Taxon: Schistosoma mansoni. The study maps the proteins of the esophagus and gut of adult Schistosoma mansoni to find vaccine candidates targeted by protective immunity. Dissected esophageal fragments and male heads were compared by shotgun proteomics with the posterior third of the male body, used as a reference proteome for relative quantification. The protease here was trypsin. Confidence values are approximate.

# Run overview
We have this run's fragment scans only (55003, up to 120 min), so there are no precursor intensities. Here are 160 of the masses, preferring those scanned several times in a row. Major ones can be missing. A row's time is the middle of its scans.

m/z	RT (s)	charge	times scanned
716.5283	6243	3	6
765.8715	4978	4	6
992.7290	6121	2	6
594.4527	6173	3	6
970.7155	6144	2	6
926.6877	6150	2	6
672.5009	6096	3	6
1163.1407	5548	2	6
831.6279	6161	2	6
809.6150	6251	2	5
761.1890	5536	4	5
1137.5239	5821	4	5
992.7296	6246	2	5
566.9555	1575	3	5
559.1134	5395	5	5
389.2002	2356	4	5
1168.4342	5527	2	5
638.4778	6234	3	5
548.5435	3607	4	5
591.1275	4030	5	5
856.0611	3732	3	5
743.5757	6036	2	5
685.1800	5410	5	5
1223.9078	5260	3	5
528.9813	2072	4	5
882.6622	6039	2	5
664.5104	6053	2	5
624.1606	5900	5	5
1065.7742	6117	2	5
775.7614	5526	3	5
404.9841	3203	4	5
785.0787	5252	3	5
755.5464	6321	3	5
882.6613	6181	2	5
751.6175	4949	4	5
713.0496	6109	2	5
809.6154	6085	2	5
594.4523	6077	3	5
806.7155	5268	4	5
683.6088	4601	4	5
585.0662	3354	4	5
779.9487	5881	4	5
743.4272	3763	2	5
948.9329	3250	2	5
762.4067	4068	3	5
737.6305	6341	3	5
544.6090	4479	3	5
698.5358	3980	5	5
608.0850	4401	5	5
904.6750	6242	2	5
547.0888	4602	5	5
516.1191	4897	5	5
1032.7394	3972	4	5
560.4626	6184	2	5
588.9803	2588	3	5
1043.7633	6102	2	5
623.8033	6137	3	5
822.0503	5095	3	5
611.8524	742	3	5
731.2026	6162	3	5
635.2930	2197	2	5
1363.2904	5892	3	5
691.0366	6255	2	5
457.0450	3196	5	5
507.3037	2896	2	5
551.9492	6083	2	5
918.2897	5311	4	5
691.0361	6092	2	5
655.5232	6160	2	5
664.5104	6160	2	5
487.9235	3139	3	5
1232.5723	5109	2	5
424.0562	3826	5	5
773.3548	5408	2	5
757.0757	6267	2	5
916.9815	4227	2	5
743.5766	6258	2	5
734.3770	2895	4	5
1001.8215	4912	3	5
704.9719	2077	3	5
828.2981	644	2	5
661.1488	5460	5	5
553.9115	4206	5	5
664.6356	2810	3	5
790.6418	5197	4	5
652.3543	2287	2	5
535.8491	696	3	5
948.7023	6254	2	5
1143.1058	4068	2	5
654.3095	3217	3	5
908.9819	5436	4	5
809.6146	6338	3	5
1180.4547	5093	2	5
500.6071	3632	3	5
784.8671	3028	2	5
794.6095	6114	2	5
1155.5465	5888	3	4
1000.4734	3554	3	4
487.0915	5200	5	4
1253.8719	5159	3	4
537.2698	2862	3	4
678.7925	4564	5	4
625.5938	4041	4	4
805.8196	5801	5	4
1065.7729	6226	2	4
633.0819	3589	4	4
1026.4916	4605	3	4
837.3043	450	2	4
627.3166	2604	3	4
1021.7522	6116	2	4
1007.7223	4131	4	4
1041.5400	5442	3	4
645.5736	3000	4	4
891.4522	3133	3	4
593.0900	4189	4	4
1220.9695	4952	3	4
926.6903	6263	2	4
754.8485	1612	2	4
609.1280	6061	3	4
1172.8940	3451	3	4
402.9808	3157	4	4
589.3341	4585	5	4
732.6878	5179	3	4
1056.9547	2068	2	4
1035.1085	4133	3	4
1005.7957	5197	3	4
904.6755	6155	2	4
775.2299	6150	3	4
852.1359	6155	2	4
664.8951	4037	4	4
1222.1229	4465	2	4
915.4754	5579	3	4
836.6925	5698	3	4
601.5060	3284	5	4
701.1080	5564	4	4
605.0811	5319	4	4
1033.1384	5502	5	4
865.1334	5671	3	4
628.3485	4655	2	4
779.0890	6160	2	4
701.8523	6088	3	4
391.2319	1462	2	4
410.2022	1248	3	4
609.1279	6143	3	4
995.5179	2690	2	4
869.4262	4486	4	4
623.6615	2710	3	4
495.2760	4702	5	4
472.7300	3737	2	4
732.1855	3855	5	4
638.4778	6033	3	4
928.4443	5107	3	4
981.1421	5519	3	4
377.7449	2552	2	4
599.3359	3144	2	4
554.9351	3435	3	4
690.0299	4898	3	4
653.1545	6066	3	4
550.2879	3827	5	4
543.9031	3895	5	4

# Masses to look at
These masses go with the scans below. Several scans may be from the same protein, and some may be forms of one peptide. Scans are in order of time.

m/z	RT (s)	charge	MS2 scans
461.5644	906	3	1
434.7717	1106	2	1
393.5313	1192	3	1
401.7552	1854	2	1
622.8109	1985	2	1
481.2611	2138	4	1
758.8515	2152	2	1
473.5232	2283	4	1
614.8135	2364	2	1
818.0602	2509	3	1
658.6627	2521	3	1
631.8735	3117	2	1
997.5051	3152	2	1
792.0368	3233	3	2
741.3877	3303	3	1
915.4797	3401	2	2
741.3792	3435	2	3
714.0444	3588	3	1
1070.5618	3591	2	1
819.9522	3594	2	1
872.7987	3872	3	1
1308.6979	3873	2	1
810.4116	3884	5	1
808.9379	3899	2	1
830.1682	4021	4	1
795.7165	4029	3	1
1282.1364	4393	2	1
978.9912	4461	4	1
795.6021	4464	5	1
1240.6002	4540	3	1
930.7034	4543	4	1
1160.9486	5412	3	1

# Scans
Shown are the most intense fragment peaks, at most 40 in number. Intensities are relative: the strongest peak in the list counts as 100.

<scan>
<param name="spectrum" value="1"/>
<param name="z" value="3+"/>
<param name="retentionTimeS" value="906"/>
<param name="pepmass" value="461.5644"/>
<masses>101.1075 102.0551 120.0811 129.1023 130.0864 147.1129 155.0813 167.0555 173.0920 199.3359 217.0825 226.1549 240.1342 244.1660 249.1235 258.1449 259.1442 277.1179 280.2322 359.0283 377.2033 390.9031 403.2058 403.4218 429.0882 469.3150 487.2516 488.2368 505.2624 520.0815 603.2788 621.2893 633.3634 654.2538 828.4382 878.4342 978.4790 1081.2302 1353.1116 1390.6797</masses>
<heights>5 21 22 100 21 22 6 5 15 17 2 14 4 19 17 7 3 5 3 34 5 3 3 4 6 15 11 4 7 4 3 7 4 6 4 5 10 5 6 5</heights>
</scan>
Assignment: KFETDEKQTEK
Chance of being right: 0.99
From: Nesprin-1 (A0A5K4FED1)
Annotation: 101.11 = a1; 102.06 = immonium E; 120.08 = immonium F; 129.10 = y1-H2O; 130.09 = y1-NH3; 147.11 = y1; 258.14 = y2-H2O; 259.14 = b2-NH3; 377.20 = y3; 487.25 = y4-H2O; 488.24 = y4-NH3; 505.26 = y4; 603.28 = b5-H2O; 621.29 = b5; 633.36 = y5; 878.43 = b7; 978.48 = y8

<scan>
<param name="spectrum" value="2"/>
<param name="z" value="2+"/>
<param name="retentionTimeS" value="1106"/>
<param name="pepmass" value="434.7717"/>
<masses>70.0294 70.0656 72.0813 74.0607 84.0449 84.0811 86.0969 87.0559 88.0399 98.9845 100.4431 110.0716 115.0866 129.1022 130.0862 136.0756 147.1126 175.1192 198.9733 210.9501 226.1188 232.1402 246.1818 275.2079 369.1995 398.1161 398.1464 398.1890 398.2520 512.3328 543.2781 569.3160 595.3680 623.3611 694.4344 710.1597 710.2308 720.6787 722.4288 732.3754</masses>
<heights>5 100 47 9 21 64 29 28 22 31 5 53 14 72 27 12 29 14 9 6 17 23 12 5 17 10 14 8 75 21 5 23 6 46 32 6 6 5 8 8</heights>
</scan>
Assignment: RLQPQVK
Chance of being right: 0.70
From: Nesprin-1 (A0A5K4FED1), if the peptide is right
Annotation: 70.07 = immonium P; 72.08 = immonium V; 84.04 = immonium Q-NH3; 84.08 = immonium K-NH3; 86.10 = immonium L/I; 129.10 = y1-H2O; 130.09 = y1-NH3; 147.11 = y1; 246.18 = y2; 398.25 = b3; 595.37 = a5; 623.36 = b5; 694.43 = a6; 722.43 = b6

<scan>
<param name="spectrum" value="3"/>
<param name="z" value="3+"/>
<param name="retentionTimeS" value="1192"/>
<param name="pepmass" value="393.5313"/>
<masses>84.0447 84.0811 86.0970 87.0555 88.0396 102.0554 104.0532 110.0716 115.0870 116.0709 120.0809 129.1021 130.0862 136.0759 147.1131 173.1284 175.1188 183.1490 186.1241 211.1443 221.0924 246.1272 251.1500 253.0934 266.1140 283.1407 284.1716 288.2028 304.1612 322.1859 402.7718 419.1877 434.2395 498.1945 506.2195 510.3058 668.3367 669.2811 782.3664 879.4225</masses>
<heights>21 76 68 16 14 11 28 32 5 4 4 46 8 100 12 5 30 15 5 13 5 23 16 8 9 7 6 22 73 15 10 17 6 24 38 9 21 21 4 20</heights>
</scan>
Assignment: NGKPLYSDER
Chance of being right: 0.99
From: Nesprin-1 (A0A5K4FED1)
Annotation: 84.04 = immonium E-H2O; 84.08 = immonium K-NH3; 86.10 = immonium L/I; 87.06 = a1; 88.04 = immonium D; 102.06 = immonium E; 136.08 = immonium Y; 175.12 = y1; 183.15 = int(PL-CO); 186.12 = int(GK); 211.14 = int(PL); 283.14 = b3-NH3; 304.16 = y2; 419.19 = y3; 506.22 = y4; 510.31 = b5; 669.28 = y5; 782.37 = y6; 879.42 = y7

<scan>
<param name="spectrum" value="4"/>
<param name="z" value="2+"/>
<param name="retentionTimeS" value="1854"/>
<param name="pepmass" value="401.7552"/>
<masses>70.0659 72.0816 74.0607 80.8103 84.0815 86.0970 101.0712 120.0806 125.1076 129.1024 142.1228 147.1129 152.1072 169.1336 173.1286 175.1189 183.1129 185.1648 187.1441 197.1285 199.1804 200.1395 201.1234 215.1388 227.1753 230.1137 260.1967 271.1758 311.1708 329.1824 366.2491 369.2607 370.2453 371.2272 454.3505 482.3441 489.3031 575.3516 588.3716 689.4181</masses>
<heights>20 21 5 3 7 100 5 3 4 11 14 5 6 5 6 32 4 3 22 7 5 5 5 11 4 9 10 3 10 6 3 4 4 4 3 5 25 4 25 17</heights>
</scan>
Assignment: LTVTQIK
Chance of being right: 0.98
From: Nesprin-1 (A0A5K4FED1)
Annotation: 72.08 = immonium V; 74.06 = immonium T; 84.08 = immonium K-NH3; 86.10 = immonium L/I; 101.07 = immonium Q; 129.10 = y1-H2O; 147.11 = y1; 173.13 = int(TV-CO); 183.11 = int(TV-H2O); 187.14 = a2; 197.13 = b2-H2O; 201.12 = int(TV); 215.14 = b2; 230.11 = int(TQ); 260.20 = y2; 311.17 = int(VTQ-H2O); 329.18 = int(VTQ); 370.25 = y3-H2O; 371.23 = y3-NH3; 489.30 = y4; 588.37 = y5; 689.42 = y6

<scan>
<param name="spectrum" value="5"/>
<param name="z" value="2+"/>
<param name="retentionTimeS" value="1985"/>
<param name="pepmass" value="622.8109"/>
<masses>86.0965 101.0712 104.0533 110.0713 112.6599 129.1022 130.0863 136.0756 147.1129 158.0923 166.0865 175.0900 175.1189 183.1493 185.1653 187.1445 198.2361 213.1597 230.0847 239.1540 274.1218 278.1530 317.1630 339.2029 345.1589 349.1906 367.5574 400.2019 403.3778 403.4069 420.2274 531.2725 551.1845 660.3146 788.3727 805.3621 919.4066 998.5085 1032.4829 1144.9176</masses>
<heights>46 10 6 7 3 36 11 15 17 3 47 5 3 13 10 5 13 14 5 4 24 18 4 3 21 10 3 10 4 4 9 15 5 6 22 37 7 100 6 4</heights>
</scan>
Assignment: VM[Oxidation]PIQEGPAMR
Chance of being right: 0.99
From: Nesprin-1 (A0A5K4FED1)
Annotation: 86.10 = immonium L/I; 101.07 = immonium Q; 104.05 = immonium M; 158.09 = y1-NH3; 175.12 = y1; 339.20 = int(PIQ); 531.27 = y5; 660.31 = y6; 788.37 = y7; 998.51 = y9

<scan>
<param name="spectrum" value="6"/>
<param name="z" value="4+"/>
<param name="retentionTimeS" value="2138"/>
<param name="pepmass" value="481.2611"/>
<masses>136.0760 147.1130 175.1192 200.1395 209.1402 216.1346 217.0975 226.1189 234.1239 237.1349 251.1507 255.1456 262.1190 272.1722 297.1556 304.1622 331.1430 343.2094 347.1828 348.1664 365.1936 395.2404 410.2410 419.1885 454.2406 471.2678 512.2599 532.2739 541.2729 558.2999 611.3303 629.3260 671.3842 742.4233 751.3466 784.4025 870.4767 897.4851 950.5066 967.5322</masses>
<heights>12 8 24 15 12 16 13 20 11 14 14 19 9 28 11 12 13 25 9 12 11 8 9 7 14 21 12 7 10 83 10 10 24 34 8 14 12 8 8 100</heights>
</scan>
Assignment: FNIHVESKPQAISQAPR
Chance of being right: 0.99
From: Nesprin-1 (A0A5K4FED1)
Annotation: 175.12 = y1; 209.14 = int(HV-CO); 216.13 = int(SK); 226.12 = int(PQ); 234.12 = a2; 237.13 = int(HV); 251.15 = int(IH); 255.15 = y2-NH3; 262.12 = b2; 272.17 = y2; 297.16 = int(PQA); 343.21 = y3; 365.19 = int(NIH); 410.24 = int(PQAI); 454.24 = y4-NH3; 471.27 = y4; 512.26 = b4; 541.27 = y5-NH3; 558.30 = y5; 611.33 = b5; 671.38 = y6; 742.42 = y7; 870.48 = y8; 950.51 = y9-NH3; 967.53 = y9

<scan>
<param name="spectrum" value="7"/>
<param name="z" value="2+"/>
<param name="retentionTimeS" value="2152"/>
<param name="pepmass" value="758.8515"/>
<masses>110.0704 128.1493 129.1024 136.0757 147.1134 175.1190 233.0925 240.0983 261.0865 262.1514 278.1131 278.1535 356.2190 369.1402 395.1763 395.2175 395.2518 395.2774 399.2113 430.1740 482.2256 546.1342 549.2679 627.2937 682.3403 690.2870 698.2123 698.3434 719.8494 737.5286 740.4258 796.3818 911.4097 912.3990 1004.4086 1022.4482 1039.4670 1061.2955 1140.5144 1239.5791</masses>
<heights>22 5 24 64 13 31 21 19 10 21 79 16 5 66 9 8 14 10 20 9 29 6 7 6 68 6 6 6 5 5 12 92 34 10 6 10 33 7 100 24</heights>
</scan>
Assignment: YNVTQDNPWHSR
Chance of being right: 0.99
From: Nesprin-1 (A0A5K4FED1)
Annotation: 110.07 = immonium H; 136.08 = immonium Y; 175.12 = y1; 261.09 = b2-NH3; 262.15 = y2; 278.11 = b2; 399.21 = y3; 682.34 = y5; 796.38 = y6; 911.41 = y7; 1022.45 = y8-NH3; 1039.47 = y8; 1140.51 = y9; 1239.58 = y10

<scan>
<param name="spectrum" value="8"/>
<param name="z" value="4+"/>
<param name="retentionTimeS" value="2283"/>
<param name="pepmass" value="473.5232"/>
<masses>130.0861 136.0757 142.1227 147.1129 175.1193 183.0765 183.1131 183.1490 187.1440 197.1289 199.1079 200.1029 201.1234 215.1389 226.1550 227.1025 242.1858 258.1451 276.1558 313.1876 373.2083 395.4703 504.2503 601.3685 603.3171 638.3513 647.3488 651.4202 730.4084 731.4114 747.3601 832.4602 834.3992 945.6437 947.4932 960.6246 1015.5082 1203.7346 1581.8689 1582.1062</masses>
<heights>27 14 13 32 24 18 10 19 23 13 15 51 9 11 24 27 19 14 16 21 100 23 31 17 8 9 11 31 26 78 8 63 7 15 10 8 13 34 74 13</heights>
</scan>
Assignment: AQLKPIPKPSVEVMPEK
Chance of being right: 0.99
From: Nesprin-1 (A0A5K4FED1)
Annotation: 130.09 = y1-NH3; 147.11 = y1; 183.08 = b2-NH3; 200.10 = b2; 258.15 = y2-H2O; 276.16 = y2; 313.19 = b3; 373.21 = y3; 504.25 = y4; 603.32 = y5; 638.35 = int(PKPSVE); 651.42 = b6; 1015.51 = y9

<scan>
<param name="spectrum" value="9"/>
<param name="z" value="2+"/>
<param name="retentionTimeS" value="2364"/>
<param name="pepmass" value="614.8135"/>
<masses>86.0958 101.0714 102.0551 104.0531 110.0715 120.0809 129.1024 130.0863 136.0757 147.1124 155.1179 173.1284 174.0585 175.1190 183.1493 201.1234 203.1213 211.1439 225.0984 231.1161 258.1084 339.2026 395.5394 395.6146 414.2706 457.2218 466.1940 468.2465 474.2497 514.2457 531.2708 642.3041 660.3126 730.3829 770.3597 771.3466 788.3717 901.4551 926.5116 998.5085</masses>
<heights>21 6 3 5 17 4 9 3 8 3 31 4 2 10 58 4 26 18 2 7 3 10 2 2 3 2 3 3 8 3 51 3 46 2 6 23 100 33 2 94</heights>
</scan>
Relative to scan 5, the neutral mass is about 15.99 Da lighter. Recurring here: that scan's y1, y5, y6, y7 and y9.
Assignment: VMPIQEGPAMR
Chance of being right: 0.99
From: Nesprin-1 (A0A5K4FED1)
Annotation: 86.10 = immonium L/I; 101.07 = immonium Q; 102.06 = immonium E; 104.05 = immonium M; 175.12 = y1; 183.15 = int(PI-CO); 203.12 = a2; 211.14 = int(PI); 231.12 = b2; 258.11 = int(QE); 339.20 = int(PIQ); 457.22 = y4-NH3; 468.25 = int(PIQE); 474.25 = y4; 514.25 = y5-NH3; 531.27 = y5; 642.30 = y6-H2O; 660.31 = y6; 770.36 = y7-H2O; 771.35 = y7-NH3; 788.37 = y7; 901.46 = y8; 998.51 = y9

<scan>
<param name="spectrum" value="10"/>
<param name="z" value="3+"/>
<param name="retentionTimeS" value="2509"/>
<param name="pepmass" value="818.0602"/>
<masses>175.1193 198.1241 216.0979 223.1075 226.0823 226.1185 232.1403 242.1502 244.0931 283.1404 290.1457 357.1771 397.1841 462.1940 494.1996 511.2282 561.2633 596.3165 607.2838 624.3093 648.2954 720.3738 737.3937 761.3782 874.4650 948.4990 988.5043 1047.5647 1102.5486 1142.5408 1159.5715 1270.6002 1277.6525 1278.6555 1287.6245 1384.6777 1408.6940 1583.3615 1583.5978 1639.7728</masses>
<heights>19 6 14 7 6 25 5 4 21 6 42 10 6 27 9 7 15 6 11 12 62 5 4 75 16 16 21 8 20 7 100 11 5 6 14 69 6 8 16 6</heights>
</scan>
Assignment: NEIQAEQTEMTEVSTKNELEK as its M+1 isotope
Chance of being right: 0.90
From: Nesprin-1 (A0A5K4FED1)
Annotation: 216.10 = a2; 226.08 = b2-H2O; 244.09 = b2; 357.18 = b3; 948.50 = y8; 1047.56 = y9; 1159.57 = y10-NH3; 1277.65 = y11; 1278.66 = y11 13C; 1408.69 = y12

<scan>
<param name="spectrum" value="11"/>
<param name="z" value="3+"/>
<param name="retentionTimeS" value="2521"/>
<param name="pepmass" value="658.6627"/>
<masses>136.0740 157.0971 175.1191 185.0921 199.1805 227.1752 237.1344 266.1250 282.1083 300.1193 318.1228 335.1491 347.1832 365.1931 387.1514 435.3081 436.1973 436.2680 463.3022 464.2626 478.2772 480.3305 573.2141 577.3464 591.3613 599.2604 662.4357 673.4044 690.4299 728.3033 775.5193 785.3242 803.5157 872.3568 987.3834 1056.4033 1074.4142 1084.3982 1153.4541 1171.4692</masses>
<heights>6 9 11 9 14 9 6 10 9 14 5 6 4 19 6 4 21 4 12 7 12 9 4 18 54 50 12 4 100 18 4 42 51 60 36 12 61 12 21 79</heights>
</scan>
Assignment: LIVHQVIPSDSGEYTC[Carbamidomethyl]R
Chance of being right: 0.99
From: Nesprin-1 (A0A5K4FED1)
Annotation: 136.07 = immonium Y; 157.10 = int(PS-CO); 175.12 = y1; 185.09 = int(PS); 199.18 = a2; 227.18 = b2; 237.13 = int(VH); 266.13 = int(HQ); 282.11 = int(PSD-H2O); 300.12 = int(PSD); 318.12 = y2-NH3; 335.15 = y2; 365.19 = int(VHQ); 387.15 = int(PSDS); 435.31 = a4; 436.20 = y3; 463.30 = b4; 464.26 = int(VHQV); 478.28 = int(IVHQ); 573.21 = int(PSDSGE); 591.36 = b5; 599.26 = y4; 662.44 = a6; 673.40 = b6-NH3; 690.43 = b6; 728.30 = y5; 775.52 = a7; 785.32 = y6; 803.52 = b7; 872.36 = y7; 987.38 = y8; 1056.40 = y9-H2O; 1074.41 = y9; 1153.45 = y10-H2O; 1171.47 = y10

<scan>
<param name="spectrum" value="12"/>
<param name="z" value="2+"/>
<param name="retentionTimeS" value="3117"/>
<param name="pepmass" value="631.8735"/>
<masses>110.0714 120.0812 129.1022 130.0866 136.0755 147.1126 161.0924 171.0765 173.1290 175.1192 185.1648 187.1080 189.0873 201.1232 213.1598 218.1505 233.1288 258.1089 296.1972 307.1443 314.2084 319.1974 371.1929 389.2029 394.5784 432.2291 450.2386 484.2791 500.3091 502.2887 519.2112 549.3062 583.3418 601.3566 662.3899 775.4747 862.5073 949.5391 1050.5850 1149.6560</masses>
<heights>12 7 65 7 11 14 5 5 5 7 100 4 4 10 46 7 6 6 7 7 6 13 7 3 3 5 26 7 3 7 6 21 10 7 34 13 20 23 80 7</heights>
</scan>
Assignment: IVTSSILVMTAK
Chance of being right: 0.99
From: Nesprin-1 (A0A5K4FED1)
Annotation: 129.10 = y1-H2O; 130.09 = y1-NH3; 147.11 = y1; 161.09 = int(TS-CO); 171.08 = int(TS-H2O); 185.16 = a2; 189.09 = int(TS); 201.12 = y2-NH3; 213.16 = b2; 218.15 = y2; 296.20 = b3-H2O; 314.21 = b3; 319.20 = y3; 389.20 = int(TSSI); 432.23 = y4-H2O; 450.24 = y4; 549.31 = y5; 583.34 = b6-H2O; 601.36 = b6; 662.39 = y6; 775.47 = y7; 862.51 = y8; 949.54 = y9; 1050.59 = y10; 1149.66 = y11

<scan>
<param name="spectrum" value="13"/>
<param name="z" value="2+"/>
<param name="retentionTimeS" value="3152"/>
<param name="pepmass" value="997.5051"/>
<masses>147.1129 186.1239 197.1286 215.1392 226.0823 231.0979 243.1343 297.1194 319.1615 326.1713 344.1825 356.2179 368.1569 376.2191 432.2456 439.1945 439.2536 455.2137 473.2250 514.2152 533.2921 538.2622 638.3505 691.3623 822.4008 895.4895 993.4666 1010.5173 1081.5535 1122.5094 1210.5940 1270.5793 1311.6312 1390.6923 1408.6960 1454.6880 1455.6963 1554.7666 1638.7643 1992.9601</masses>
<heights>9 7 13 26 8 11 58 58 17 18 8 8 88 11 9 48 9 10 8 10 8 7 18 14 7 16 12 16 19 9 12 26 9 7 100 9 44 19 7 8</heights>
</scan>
Assignment: LEITEPTEADSGIYVASAK
Chance of being right: 0.99
From: Nesprin-1 (A0A5K4FED1)
Annotation: 147.11 = y1; 215.14 = a2; 231.10 = int(TE); 243.13 = b2; 326.17 = int(EIT-H2O); 344.18 = int(EIT); 356.22 = b3; 376.22 = y4; 439.25 = b4-H2O; 473.23 = int(EITE); 514.22 = int(PTEAD); 638.35 = y6; 895.49 = y9; 1010.52 = y10; 1081.55 = y11; 1210.59 = y12; 1311.63 = y13; 1390.69 = y14-H2O; 1408.70 = y14

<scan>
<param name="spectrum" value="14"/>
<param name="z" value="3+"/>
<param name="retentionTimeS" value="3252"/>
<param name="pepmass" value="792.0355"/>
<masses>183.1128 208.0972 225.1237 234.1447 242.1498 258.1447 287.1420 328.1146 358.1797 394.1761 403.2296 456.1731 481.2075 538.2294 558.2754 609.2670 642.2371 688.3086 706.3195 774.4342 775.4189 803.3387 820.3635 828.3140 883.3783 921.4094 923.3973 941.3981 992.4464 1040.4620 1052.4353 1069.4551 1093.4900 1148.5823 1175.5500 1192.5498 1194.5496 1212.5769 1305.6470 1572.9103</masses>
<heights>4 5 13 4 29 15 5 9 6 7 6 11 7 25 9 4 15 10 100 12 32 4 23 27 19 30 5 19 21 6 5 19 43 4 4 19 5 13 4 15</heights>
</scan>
Assignment: IQPDDQGEWIVTATNPAGSC[Carbamidomethyl]SK
Chance of being right: 0.99
From: Nesprin-1 (A0A5K4FED1)
Annotation: 225.12 = b2-NH3; 234.14 = y2; 242.15 = b2; 328.11 = int(PDD); 394.18 = y3; 456.17 = int(QPDD); 481.21 = y4; 538.23 = y5; 609.27 = y6; 642.24 = int(PDDQGE); 688.31 = y7-H2O; 706.32 = y7; 803.34 = y8-NH3; 820.36 = y8; 883.38 = b8; 921.41 = y9; 992.45 = y10; 1052.44 = b9-NH3; 1069.46 = b9; 1093.49 = y11; 1305.65 = y13

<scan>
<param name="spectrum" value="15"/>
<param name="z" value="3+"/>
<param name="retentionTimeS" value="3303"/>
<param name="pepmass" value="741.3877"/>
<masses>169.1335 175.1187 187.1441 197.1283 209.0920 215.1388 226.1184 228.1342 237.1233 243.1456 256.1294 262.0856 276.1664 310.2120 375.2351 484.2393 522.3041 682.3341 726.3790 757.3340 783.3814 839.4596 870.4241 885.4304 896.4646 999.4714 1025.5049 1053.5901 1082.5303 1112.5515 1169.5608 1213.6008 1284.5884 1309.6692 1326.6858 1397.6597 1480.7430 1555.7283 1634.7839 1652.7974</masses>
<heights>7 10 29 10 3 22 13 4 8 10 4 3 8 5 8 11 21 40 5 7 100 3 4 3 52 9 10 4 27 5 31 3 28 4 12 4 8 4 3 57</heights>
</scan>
Assignment: LTINKPGTLDSGEITC[Carbamidomethyl]FVTR
Chance of being right: 0.99
From: Nesprin-1 (A0A5K4FED1)
Annotation: 175.12 = y1; 187.14 = a2; 197.13 = b2-H2O; 215.14 = b2; 228.13 = int(IN); 243.15 = int(NK); 256.13 = int(PGT); 262.09 = int(TC[Carbamidomethyl]); 276.17 = y2; 310.21 = b3-H2O; 375.24 = y3; 484.24 = int(PGTLD); 522.30 = y4; 682.33 = y5; 783.38 = y6; 896.46 = y7; 1025.50 = y8; 1053.59 = b10; 1082.53 = y9; 1169.56 = y10; 1284.59 = y11; 1309.67 = b13-NH3; 1326.69 = b13; 1397.66 = y12; 1555.73 = y14; 1634.78 = y15-H2O; 1652.80 = y15

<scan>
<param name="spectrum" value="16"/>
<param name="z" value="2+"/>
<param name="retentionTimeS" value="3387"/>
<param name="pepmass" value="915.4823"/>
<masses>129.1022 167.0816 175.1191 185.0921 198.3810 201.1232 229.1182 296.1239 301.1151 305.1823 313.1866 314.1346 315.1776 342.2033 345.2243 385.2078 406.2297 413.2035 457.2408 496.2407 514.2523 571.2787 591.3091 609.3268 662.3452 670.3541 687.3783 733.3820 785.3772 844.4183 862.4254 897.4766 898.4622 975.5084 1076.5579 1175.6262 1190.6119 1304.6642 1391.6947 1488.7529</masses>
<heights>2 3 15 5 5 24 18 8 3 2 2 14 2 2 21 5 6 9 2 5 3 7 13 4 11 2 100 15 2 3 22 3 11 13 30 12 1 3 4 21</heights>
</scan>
Assignment: DILPSEVTIEAAGQTGTK
Chance of being right: 0.99
From: Nesprin-1 (A0A5K4FED1)
Annotation: 129.10 = y1-H2O; 167.08 = int(PS-H2O); 185.09 = int(PS); 201.12 = a2; 229.12 = b2; 296.12 = int(PSE-H2O); 305.18 = y3; 314.13 = int(PSE); 342.20 = b3; 385.21 = int(IEAA); 406.23 = y4; 413.20 = int(PSEV); 514.25 = int(PSEVT); 591.31 = y6; 662.35 = y7; 733.38 = y8; 844.42 = y9-H2O; 862.43 = y9; 975.51 = y10; 1076.56 = y11; 1175.63 = y12; 1304.66 = y13; 1391.69 = y14; 1488.75 = y15

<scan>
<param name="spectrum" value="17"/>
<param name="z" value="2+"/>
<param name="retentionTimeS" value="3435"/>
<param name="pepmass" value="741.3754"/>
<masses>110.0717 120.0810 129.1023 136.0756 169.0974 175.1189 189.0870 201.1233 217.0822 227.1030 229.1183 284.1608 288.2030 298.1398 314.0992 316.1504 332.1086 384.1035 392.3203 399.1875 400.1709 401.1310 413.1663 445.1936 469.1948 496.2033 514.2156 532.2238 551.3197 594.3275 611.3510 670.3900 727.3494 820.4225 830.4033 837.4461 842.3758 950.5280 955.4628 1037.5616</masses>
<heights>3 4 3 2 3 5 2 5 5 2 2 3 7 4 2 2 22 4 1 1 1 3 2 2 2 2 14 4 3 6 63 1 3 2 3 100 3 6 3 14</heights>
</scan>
Assignment: TDDLSIPEPPELR
Chance of being right: 0.99
From: Nesprin-1 (A0A5K4FED1)
Annotation: 175.12 = y1; 189.09 = a2; 201.12 = int(LS); 217.08 = b2; 227.10 = int(PE); 229.12 = int(DL); 288.20 = y2; 298.14 = int(DLS-H2O); 314.10 = b3-H2O; 316.15 = int(DLS); 332.11 = b3; 445.19 = b4; 514.22 = b5-H2O; 532.22 = b5; 594.33 = y5-NH3; 611.35 = y5; 820.42 = y7-NH3; 837.45 = y7; 950.53 = y8; 1037.56 = y9

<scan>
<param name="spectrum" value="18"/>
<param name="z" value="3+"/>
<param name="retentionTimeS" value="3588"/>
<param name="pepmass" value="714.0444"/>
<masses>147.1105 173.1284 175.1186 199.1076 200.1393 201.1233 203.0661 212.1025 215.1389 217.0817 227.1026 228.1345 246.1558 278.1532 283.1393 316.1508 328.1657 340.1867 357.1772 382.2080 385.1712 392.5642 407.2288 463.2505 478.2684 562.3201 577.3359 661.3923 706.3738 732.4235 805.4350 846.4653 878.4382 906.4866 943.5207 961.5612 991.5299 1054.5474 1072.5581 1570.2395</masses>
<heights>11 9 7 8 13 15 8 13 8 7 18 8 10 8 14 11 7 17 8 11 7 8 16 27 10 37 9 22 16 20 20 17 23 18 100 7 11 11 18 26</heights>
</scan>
Assignment: SDISPELVNIEPNAVVSASAK
Chance of being right: 0.99
From: Nesprin-1 (A0A5K4FED1)
Annotation: 147.11 = y1; 199.11 = int(PE-CO); 200.14 = y2-H2O; 201.12 = y2-NH3; 203.07 = b2; 212.10 = int(PN); 227.10 = int(PE); 228.13 = int(NI); 283.14 = int(PNA); 316.15 = b3; 340.19 = int(PEL); 357.18 = int(NIE); 382.21 = int(PNAV); 385.17 = b4-H2O; 463.25 = y5; 562.32 = y6; 661.39 = y7; 732.42 = y8; 846.47 = y9; 943.52 = y10; 1054.55 = y11-H2O; 1072.56 = y11
Likely also present: YGGDHIM[Oxidation]LSPFTVEVAPYK [z=3] - 407.23 = y3; 478.27 = y4; 577.34 = y5; 706.37 = y6; 906.49 = y8

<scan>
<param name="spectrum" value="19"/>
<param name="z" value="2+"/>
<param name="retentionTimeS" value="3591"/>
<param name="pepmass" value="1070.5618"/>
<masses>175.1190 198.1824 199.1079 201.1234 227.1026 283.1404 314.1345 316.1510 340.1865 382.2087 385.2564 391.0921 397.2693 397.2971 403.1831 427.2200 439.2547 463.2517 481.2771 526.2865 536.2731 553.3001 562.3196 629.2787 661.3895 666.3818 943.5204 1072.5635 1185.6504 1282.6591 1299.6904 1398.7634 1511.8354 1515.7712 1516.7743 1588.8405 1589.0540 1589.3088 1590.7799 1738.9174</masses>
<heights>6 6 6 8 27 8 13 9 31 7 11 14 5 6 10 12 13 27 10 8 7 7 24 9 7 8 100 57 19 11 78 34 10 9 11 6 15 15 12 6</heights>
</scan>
Same neutral mass as scan 18, in a different charge state and at about the same time. The peaks in common include scan 18's b3, y5, y6, y7, y10 and y11.
Assignment: SDISPELVNIEPNAVVSASAK
Chance of being right: 0.99
From: Nesprin-1 (A0A5K4FED1)
Annotation: 199.11 = int(PE-CO); 201.12 = y2-NH3; 227.10 = int(PE); 283.14 = int(PNA); 314.13 = int(SPE); 316.15 = b3; 340.19 = int(PEL); 382.21 = int(PNAV); 403.18 = b4; 427.22 = int(ISPE); 439.25 = int(PELV); 463.25 = y5; 481.28 = int(PNAVV); 553.30 = int(PELVN); 562.32 = y6; 629.28 = b6; 661.39 = y7; 666.38 = int(PELVNI); 943.52 = y10; 1072.56 = y11; 1185.65 = y12; 1282.66 = y13-NH3; 1299.69 = y13; 1398.76 = y14; 1511.84 = y15

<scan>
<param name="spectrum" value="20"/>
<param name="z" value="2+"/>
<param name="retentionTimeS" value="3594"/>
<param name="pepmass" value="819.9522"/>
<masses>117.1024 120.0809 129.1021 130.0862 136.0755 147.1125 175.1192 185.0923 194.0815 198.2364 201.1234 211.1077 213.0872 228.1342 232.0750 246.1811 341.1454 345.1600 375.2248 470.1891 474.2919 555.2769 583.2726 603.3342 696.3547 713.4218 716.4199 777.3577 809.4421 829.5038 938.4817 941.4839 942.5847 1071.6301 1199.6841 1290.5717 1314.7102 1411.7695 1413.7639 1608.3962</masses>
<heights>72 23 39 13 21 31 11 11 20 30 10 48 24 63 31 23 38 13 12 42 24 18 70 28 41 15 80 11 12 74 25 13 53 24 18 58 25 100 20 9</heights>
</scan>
Assignment: VQPDQELILEVEVK
Chance of being right: 0.99
From: Nesprin-1 (A0A5K4FED1)
Annotation: 129.10 = y1-H2O; 130.09 = y1-NH3; 147.11 = y1; 185.09 = int(PD-CO); 211.11 = b2-NH3; 213.09 = int(PD); 228.13 = b2; 246.18 = y2; 341.15 = int(QPD); 375.22 = y3; 470.19 = int(PDQE); 474.29 = y4; 583.27 = int(PDQEL); 603.33 = y5; 696.35 = int(PDQELI); 716.42 = y6; 829.50 = y7; 942.58 = y8; 1071.63 = y9; 1199.68 = y10; 1314.71 = y11; 1411.77 = y12

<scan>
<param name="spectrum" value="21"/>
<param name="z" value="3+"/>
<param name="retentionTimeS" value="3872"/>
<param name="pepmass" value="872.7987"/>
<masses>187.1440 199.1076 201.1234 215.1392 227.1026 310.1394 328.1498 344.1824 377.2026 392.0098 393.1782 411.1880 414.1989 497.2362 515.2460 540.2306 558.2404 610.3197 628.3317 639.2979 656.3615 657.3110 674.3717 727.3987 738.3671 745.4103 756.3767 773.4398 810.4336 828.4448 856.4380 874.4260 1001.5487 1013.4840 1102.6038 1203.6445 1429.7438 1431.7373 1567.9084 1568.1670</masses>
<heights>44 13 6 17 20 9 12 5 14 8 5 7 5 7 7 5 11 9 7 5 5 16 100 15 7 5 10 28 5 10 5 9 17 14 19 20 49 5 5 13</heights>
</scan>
Assignment: TISSGSIVTIEVPETTEVVPTVTEK
Chance of being right: 0.90
From: Nesprin-1 (A0A5K4FED1)
Annotation: 187.14 = a2; 199.11 = int(PT); 201.12 = int(IS); 215.14 = b2; 227.10 = int(PE); 310.14 = int(PET-H2O); 328.15 = int(PET); 344.18 = int(TIE); 377.20 = y3; 515.25 = b6-H2O; 558.24 = int(PETTE); 628.33 = b7-H2O; 656.36 = y6-H2O; 657.31 = int(PETTEV); 674.37 = y6; 727.40 = b8-H2O; 745.41 = b8; 773.44 = y7; 828.44 = b9-H2O; 1001.55 = y9; 1102.60 = y10; 1203.64 = y11; 1429.74 = y13

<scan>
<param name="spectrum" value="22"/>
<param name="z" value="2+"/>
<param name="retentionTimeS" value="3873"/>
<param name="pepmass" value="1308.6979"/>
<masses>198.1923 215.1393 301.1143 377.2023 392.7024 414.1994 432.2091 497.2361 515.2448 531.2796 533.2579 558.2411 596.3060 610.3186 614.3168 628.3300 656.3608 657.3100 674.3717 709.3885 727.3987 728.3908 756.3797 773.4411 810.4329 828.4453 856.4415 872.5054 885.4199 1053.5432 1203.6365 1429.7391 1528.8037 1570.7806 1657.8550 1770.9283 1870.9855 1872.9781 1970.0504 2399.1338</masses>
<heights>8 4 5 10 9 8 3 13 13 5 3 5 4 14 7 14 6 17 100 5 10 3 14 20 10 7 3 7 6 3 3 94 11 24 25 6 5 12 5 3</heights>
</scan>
Same neutral mass as scan 21, at another charge and at about the same time. Shared peaks include that scan's b2, y3, y6, y7, y11 and y13.
Assignment: TISSGSIVTIEVPETTEVVPTVTEK
Chance of being right: 0.90
From: Nesprin-1 (A0A5K4FED1)
Annotation: 215.14 = b2; 377.20 = y3; 515.24 = b6-H2O; 533.26 = b6; 558.24 = int(PETTE); 628.33 = b7-H2O; 656.36 = y6-H2O; 657.31 = int(PETTEV); 674.37 = y6; 727.40 = b8-H2O; 773.44 = y7; 828.45 = b9-H2O; 872.51 = y8; 1203.64 = y11; 1429.74 = y13; 1528.80 = y14; 1657.86 = y15; 1770.93 = y16

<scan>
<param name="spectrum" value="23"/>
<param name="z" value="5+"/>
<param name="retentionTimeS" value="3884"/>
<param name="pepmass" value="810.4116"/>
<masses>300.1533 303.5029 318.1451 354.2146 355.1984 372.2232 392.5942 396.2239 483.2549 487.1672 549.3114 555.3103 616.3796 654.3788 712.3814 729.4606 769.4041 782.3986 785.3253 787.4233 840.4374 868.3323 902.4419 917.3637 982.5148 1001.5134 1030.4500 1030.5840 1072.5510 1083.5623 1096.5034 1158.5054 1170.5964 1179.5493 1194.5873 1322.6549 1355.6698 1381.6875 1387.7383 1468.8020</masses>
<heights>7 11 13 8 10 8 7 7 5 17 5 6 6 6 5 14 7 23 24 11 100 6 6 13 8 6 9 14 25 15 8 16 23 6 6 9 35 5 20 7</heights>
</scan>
Assignment: AILHNYQPDKDDNTMLQIIATSPLGQSTSIC[Carbamidomethyl]HIQPK
Chance of being right: 0.90
From: Nesprin-1 (A0A5K4FED1)
Annotation: 354.21 = y3-H2O; 355.20 = y3-NH3; 372.22 = y3; 396.22 = int(PLGQ); 483.25 = int(PLGQS); 549.31 = b5; 712.38 = b6; 782.40 = y6; 840.44 = b7; 982.51 = y8; 1083.56 = y9; 1170.60 = y10; 1355.67 = y12

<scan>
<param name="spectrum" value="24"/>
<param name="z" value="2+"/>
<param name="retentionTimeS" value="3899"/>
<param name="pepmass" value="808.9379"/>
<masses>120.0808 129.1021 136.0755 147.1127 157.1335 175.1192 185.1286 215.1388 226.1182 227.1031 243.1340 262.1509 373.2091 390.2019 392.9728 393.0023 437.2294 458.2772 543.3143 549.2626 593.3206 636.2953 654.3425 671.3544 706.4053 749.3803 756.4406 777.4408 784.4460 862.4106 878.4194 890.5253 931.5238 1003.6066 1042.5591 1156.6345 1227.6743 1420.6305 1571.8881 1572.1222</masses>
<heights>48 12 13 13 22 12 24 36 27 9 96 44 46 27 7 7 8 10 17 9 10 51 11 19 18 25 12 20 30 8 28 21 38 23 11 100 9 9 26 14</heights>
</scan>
Assignment: LEFAPQFIQGLPEK
Chance of being right: 0.99
From: Nesprin-1 (A0A5K4FED1)
Annotation: 120.08 = immonium F; 129.10 = y1-H2O; 147.11 = y1; 215.14 = a2; 226.12 = int(PQ); 227.10 = int(PE); 243.13 = b2; 373.21 = y3; 390.20 = b3; 543.31 = y5; 654.34 = y6-NH3; 671.35 = int(PQFIQG); 931.52 = y8; 1042.56 = y9-NH3; 1156.63 = y10; 1227.67 = y11
Likely also present: ALLGVWHILPSNNEEISATDSR [z=3] - 175.12 = y1; 185.13 = b2; 262.15 = y2; 549.26 = y5; 636.30 = y6; 749.38 = y7; 777.44 = b7; 878.42 = y8; 890.53 = b8; 1003.61 = b9

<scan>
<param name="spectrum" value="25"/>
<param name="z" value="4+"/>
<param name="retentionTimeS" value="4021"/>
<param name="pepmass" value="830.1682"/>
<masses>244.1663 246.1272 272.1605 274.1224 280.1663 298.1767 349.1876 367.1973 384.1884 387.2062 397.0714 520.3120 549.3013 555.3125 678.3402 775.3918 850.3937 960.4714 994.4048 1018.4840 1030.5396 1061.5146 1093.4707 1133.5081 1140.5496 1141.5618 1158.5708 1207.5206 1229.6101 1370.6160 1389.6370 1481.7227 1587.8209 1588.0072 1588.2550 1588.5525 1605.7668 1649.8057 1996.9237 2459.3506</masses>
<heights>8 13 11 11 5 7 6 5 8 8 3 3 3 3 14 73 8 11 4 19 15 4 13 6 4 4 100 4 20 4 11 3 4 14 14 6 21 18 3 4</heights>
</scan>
Assignment: NPAGEDHC[Carbamidomethyl]IVNLSVVPLSSVAPTGQPPVFC[Carbamidomethyl]R
Chance of being right: 0.90
From: Nesprin-1 (A0A5K4FED1)
Annotation: 246.13 = int(C[Carbamidomethyl]I-CO); 274.12 = int(C[Carbamidomethyl]I); 280.17 = int(PLS-H2O); 298.18 = int(PLS); 384.19 = int(PTGQ); 555.31 = int(PLSSVA); 678.34 = y5; 775.39 = y6; 960.47 = y8; 994.40 = b9; 1061.51 = y9; 1093.47 = b10; 1158.57 = y10; 1207.52 = b11; 1229.61 = y11; 1605.77 = b15

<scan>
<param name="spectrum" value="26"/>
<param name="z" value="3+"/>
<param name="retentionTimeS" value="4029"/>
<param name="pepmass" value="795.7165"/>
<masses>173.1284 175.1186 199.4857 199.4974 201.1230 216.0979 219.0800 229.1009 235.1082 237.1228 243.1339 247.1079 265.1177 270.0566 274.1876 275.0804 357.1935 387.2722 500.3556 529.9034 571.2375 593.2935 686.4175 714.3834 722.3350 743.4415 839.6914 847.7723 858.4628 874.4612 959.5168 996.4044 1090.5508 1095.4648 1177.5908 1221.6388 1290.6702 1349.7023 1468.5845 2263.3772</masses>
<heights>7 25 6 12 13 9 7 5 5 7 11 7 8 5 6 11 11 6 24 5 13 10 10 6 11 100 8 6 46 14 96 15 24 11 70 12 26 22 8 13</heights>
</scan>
Assignment: YTSQIEC[Carbamidomethyl]NVISMTDGE[Carbamidomethyl]ILVR
Chance of being right: 0.90
From: Nesprin-1 (A0A5K4FED1)
Annotation: 173.13 = int(IS-CO); 175.12 = y1; 201.12 = int(IS); 216.10 = int(SQ); 219.08 = int(SM); 237.12 = a2; 243.13 = int(IE); 247.11 = b2-H2O; 265.12 = b2; 274.19 = y2; 275.08 = int(C[Carbamidomethyl]N); 387.27 = y3; 500.36 = y4; 593.29 = b5; 686.42 = y5; 722.34 = b6; 743.44 = y6; 858.46 = y7; 959.52 = y8; 996.40 = b8; 1090.55 = y9; 1095.46 = b9; 1177.59 = y10; 1290.67 = y11

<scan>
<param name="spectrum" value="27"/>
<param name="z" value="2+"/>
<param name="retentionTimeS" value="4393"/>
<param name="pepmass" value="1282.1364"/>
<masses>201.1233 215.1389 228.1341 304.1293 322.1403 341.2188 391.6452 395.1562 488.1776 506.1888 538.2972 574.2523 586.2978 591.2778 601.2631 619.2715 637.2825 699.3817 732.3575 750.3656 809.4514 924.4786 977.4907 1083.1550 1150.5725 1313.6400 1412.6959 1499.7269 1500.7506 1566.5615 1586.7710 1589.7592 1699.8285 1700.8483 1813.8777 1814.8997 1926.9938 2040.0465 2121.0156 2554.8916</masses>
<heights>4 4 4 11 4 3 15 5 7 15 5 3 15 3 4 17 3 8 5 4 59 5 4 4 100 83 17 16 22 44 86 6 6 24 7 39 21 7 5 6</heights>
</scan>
Assignment: SDGYTILNISSVYPEDTGIYTVR
Chance of being right: 0.99
From: Nesprin-1 (A0A5K4FED1)
Annotation: 201.12 = int(IS); 215.14 = int(TI); 228.13 = int(LN); 304.13 = int(GYT-H2O); 322.14 = int(GYT); 341.22 = int(ILN); 506.19 = b5-H2O; 538.30 = y4; 619.27 = b6-H2O; 637.28 = b6; 732.36 = b7-H2O; 750.37 = b7; 809.45 = y7; 924.48 = y8; 977.49 = b9; 1150.57 = y10; 1313.64 = y11; 1412.70 = y12; 1499.73 = y13; 1586.77 = y14; 1699.83 = y15; 1813.88 = y16; 1926.99 = y17; 2040.05 = y18

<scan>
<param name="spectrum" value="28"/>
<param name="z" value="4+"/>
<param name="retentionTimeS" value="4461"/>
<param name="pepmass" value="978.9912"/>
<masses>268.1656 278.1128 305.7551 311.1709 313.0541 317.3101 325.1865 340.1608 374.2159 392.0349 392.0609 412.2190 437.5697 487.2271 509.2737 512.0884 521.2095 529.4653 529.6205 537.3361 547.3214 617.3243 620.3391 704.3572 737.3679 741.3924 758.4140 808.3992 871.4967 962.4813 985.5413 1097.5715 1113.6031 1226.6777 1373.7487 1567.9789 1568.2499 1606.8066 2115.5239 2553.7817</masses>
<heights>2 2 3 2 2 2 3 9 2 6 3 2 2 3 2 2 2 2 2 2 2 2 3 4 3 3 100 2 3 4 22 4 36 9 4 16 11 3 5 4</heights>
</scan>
Assignment: GLPLNSLNWYHNGMIVYNNPNQFIQNIPNTGITR
Chance of being right: 0.60
From: Nesprin-1 (A0A5K4FED1), if the peptide is right
Annotation: 268.17 = b3; 278.11 = int(YN); 325.19 = int(PLN); 340.16 = int(PNQ); 412.22 = int(PLNS); 487.23 = int(PNQF); 547.32 = y5; 741.39 = y7-NH3; 758.41 = y7; 871.50 = y8; 962.48 = y17-NH3^2; 985.54 = y9; 1113.60 = y10; 1226.68 = y11; 1373.75 = y12

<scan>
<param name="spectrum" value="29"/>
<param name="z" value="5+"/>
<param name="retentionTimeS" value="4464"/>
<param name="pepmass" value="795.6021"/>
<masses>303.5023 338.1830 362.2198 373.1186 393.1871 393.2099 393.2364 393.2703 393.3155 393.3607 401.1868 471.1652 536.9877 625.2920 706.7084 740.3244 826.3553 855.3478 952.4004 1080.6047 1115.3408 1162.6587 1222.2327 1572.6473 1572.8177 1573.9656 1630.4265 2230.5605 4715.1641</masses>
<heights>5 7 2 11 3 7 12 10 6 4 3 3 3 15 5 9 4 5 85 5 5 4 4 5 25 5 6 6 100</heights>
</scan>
Assignment: LPLKDLEHIHVFDAPPFHTLVLC[Carbamidomethyl]ETVPDDSAEYR
Chance of being right: 0.60
From: Nesprin-1 (A0A5K4FED1), if the peptide is right
Annotation: 338.18 = y2; 625.29 = y5; 740.32 = y6; 855.35 = y7; 952.40 = y8

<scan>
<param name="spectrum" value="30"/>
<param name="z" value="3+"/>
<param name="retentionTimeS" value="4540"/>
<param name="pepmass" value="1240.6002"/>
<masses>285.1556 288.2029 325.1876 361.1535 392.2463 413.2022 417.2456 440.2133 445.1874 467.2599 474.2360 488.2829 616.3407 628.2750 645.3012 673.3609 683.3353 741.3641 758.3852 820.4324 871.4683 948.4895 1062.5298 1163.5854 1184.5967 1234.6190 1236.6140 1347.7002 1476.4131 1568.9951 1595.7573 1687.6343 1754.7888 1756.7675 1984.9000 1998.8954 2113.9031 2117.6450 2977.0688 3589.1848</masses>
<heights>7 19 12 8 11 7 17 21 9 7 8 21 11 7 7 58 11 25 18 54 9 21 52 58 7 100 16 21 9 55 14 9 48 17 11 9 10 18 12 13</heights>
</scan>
Assignment: ANVC[Carbamidomethyl]SLILDTPVPNIDSGVC[Carbamidomethyl]SC[Carbamidomethyl]IATNQFGQAELR
Chance of being right: 0.99
From: Nesprin-1 (A0A5K4FED1)
Annotation: 285.16 = b3; 288.20 = y2; 325.19 = int(PNI); 361.15 = int(C[Carbamidomethyl]SL); 413.20 = int(DTPV); 417.25 = y3; 440.21 = int(PNID); 445.19 = b4; 474.24 = int(C[Carbamidomethyl]SLI); 488.28 = y4; 616.34 = y5; 628.28 = b6-NH3; 645.30 = b6; 673.36 = y6; 741.36 = b7-NH3; 758.39 = b7; 820.43 = y7; 871.47 = b8; 948.49 = y8; 1062.53 = y9; 1163.59 = y10; 1184.60 = b11; 1234.62 = y11; 1347.70 = y12; 1754.79 = y15

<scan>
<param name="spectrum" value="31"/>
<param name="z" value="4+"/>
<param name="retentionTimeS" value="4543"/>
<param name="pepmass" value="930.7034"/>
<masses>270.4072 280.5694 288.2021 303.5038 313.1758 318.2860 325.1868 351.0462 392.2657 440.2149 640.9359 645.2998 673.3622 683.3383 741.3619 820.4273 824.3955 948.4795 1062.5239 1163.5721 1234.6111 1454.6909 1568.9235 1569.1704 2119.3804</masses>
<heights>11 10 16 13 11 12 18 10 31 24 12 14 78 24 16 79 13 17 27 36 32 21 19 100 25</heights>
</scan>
Same neutral mass as scan 30, at another charge and at about the same time. Shared peaks include scan 30's b6, y2, y6, y7, y8, y9, y10 and y11.
Assignment: ANVC[Carbamidomethyl]SLILDTPVPNIDSGVC[Carbamidomethyl]SC[Carbamidomethyl]IATNQFGQAELR
Chance of being right: 0.60
From: Nesprin-1 (A0A5K4FED1), if the peptide is right
Annotation: 288.20 = y2; 325.19 = int(PNI); 440.21 = int(PNID); 645.30 = b6; 673.36 = y6; 741.36 = b7-NH3; 820.43 = y7; 948.48 = y8; 1062.52 = y9; 1163.57 = y10; 1234.61 = y11

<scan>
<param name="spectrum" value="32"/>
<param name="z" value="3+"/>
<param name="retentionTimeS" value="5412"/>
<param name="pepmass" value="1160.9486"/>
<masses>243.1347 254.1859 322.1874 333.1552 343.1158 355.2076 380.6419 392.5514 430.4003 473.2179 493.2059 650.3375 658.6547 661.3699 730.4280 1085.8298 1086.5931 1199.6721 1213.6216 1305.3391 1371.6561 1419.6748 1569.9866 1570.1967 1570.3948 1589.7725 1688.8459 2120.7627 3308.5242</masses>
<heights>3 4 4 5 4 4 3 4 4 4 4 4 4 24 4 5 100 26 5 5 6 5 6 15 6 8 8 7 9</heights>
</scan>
Assignment: TLNSQLEVVLDQPIELEC[Carbamidomethyl]SIIPTNIPIEFR
Chance of being right: 0.60
From: Nesprin-1 (A0A5K4FED1), if the peptide is right
Annotation: 243.13 = int(LE); 322.19 = y2; 661.37 = y5; 1086.59 = y9; 1199.67 = y10; 1688.85 = y14

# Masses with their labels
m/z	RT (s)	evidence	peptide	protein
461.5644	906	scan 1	KFETDEKQTEK	Nesprin-1 (A0A5K4FED1)
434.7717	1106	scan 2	RLQPQVK (uncertain)	Nesprin-1 (A0A5K4FED1), if the peptide is right
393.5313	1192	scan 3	NGKPLYSDER	Nesprin-1 (A0A5K4FED1)
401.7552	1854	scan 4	LTVTQIK	Nesprin-1 (A0A5K4FED1)
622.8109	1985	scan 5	VM[Oxidation]PIQEGPAMR	Nesprin-1 (A0A5K4FED1)
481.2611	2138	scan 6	FNIHVESKPQAISQAPR	Nesprin-1 (A0A5K4FED1)
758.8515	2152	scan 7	YNVTQDNPWHSR	Nesprin-1 (A0A5K4FED1)
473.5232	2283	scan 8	AQLKPIPKPSVEVMPEK	Nesprin-1 (A0A5K4FED1)
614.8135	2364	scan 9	VMPIQEGPAMR	Nesprin-1 (A0A5K4FED1)
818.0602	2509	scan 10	NEIQAEQTEMTEVSTKNELEK as its M+1 isotope	Nesprin-1 (A0A5K4FED1)
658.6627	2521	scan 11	LIVHQVIPSDSGEYTC[Carbamidomethyl]R	Nesprin-1 (A0A5K4FED1)
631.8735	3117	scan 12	IVTSSILVMTAK	Nesprin-1 (A0A5K4FED1)
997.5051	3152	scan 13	LEITEPTEADSGIYVASAK	Nesprin-1 (A0A5K4FED1)
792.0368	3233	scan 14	IQPDDQGEWIVTATNPAGSC[Carbamidomethyl]SK	Nesprin-1 (A0A5K4FED1)
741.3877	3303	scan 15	LTINKPGTLDSGEITC[Carbamidomethyl]FVTR	Nesprin-1 (A0A5K4FED1)
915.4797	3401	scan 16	DILPSEVTIEAAGQTGTK	Nesprin-1 (A0A5K4FED1)
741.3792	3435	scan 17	TDDLSIPEPPELR	Nesprin-1 (A0A5K4FED1)
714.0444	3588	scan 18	SDISPELVNIEPNAVVSASAK	Nesprin-1 (A0A5K4FED1)
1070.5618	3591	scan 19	SDISPELVNIEPNAVVSASAK	Nesprin-1 (A0A5K4FED1)
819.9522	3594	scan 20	VQPDQELILEVEVK	Nesprin-1 (A0A5K4FED1)
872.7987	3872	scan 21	TISSGSIVTIEVPETTEVVPTVTEK	Nesprin-1 (A0A5K4FED1)
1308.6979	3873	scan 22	TISSGSIVTIEVPETTEVVPTVTEK	Nesprin-1 (A0A5K4FED1)
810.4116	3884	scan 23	AILHNYQPDKDDNTMLQIIATSPLGQSTSIC[Carbamidomethyl]HIQPK	Nesprin-1 (A0A5K4FED1)
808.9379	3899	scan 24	LEFAPQFIQGLPEK	Nesprin-1 (A0A5K4FED1)
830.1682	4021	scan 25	NPAGEDHC[Carbamidomethyl]IVNLSVVPLSSVAPTGQPPVFC[Carbamidomethyl]R	Nesprin-1 (A0A5K4FED1)
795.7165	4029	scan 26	YTSQIEC[Carbamidomethyl]NVISMTDGE[Carbamidomethyl]ILVR	Nesprin-1 (A0A5K4FED1)
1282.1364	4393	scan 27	SDGYTILNISSVYPEDTGIYTVR	Nesprin-1 (A0A5K4FED1)
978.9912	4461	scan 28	GLPLNSLNWYHNGMIVYNNPNQFIQNIPNTGITR (uncertain)	Nesprin-1 (A0A5K4FED1), if the peptide is right
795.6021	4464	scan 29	LPLKDLEHIHVFDAPPFHTLVLC[Carbamidomethyl]ETVPDDSAEYR (uncertain)	Nesprin-1 (A0A5K4FED1), if the peptide is right
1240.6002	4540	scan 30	ANVC[Carbamidomethyl]SLILDTPVPNIDSGVC[Carbamidomethyl]SC[Carbamidomethyl]IATNQFGQAELR	Nesprin-1 (A0A5K4FED1)
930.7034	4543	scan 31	ANVC[Carbamidomethyl]SLILDTPVPNIDSGVC[Carbamidomethyl]SC[Carbamidomethyl]IATNQFGQAELR (uncertain)	Nesprin-1 (A0A5K4FED1), if the peptide is right
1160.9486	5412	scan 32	TLNSQLEVVLDQPIELEC[Carbamidomethyl]SIIPTNIPIEFR (uncertain)	Nesprin-1 (A0A5K4FED1), if the peptide is right

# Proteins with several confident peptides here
- Scans 1, 3, 4, 5, 6, 7, 8, 9, 10, 11, 12, 13, 14, 15, 16, 17, 18, 19, 20, 21, 22, 23, 24, 25, 26, 27 and 30: 24 peptides of Nesprin-1 (A0A5K4FED1). These scans cover residues 2773-2786, 2826-2847, 2938-2947, 2960-3009, 3073-3123, 3334-3354, 3365-3392, 3481-3487, 3647-3669, 3748-3767, 3972-4014, 4074-4105, 4140-4153, 4206-4241, 4562-4578, 4595-4619, 5522-5542 and 5557-5567 of its 5676 residues. Scans 2, 28, 29, 31 and 32 may belong here too.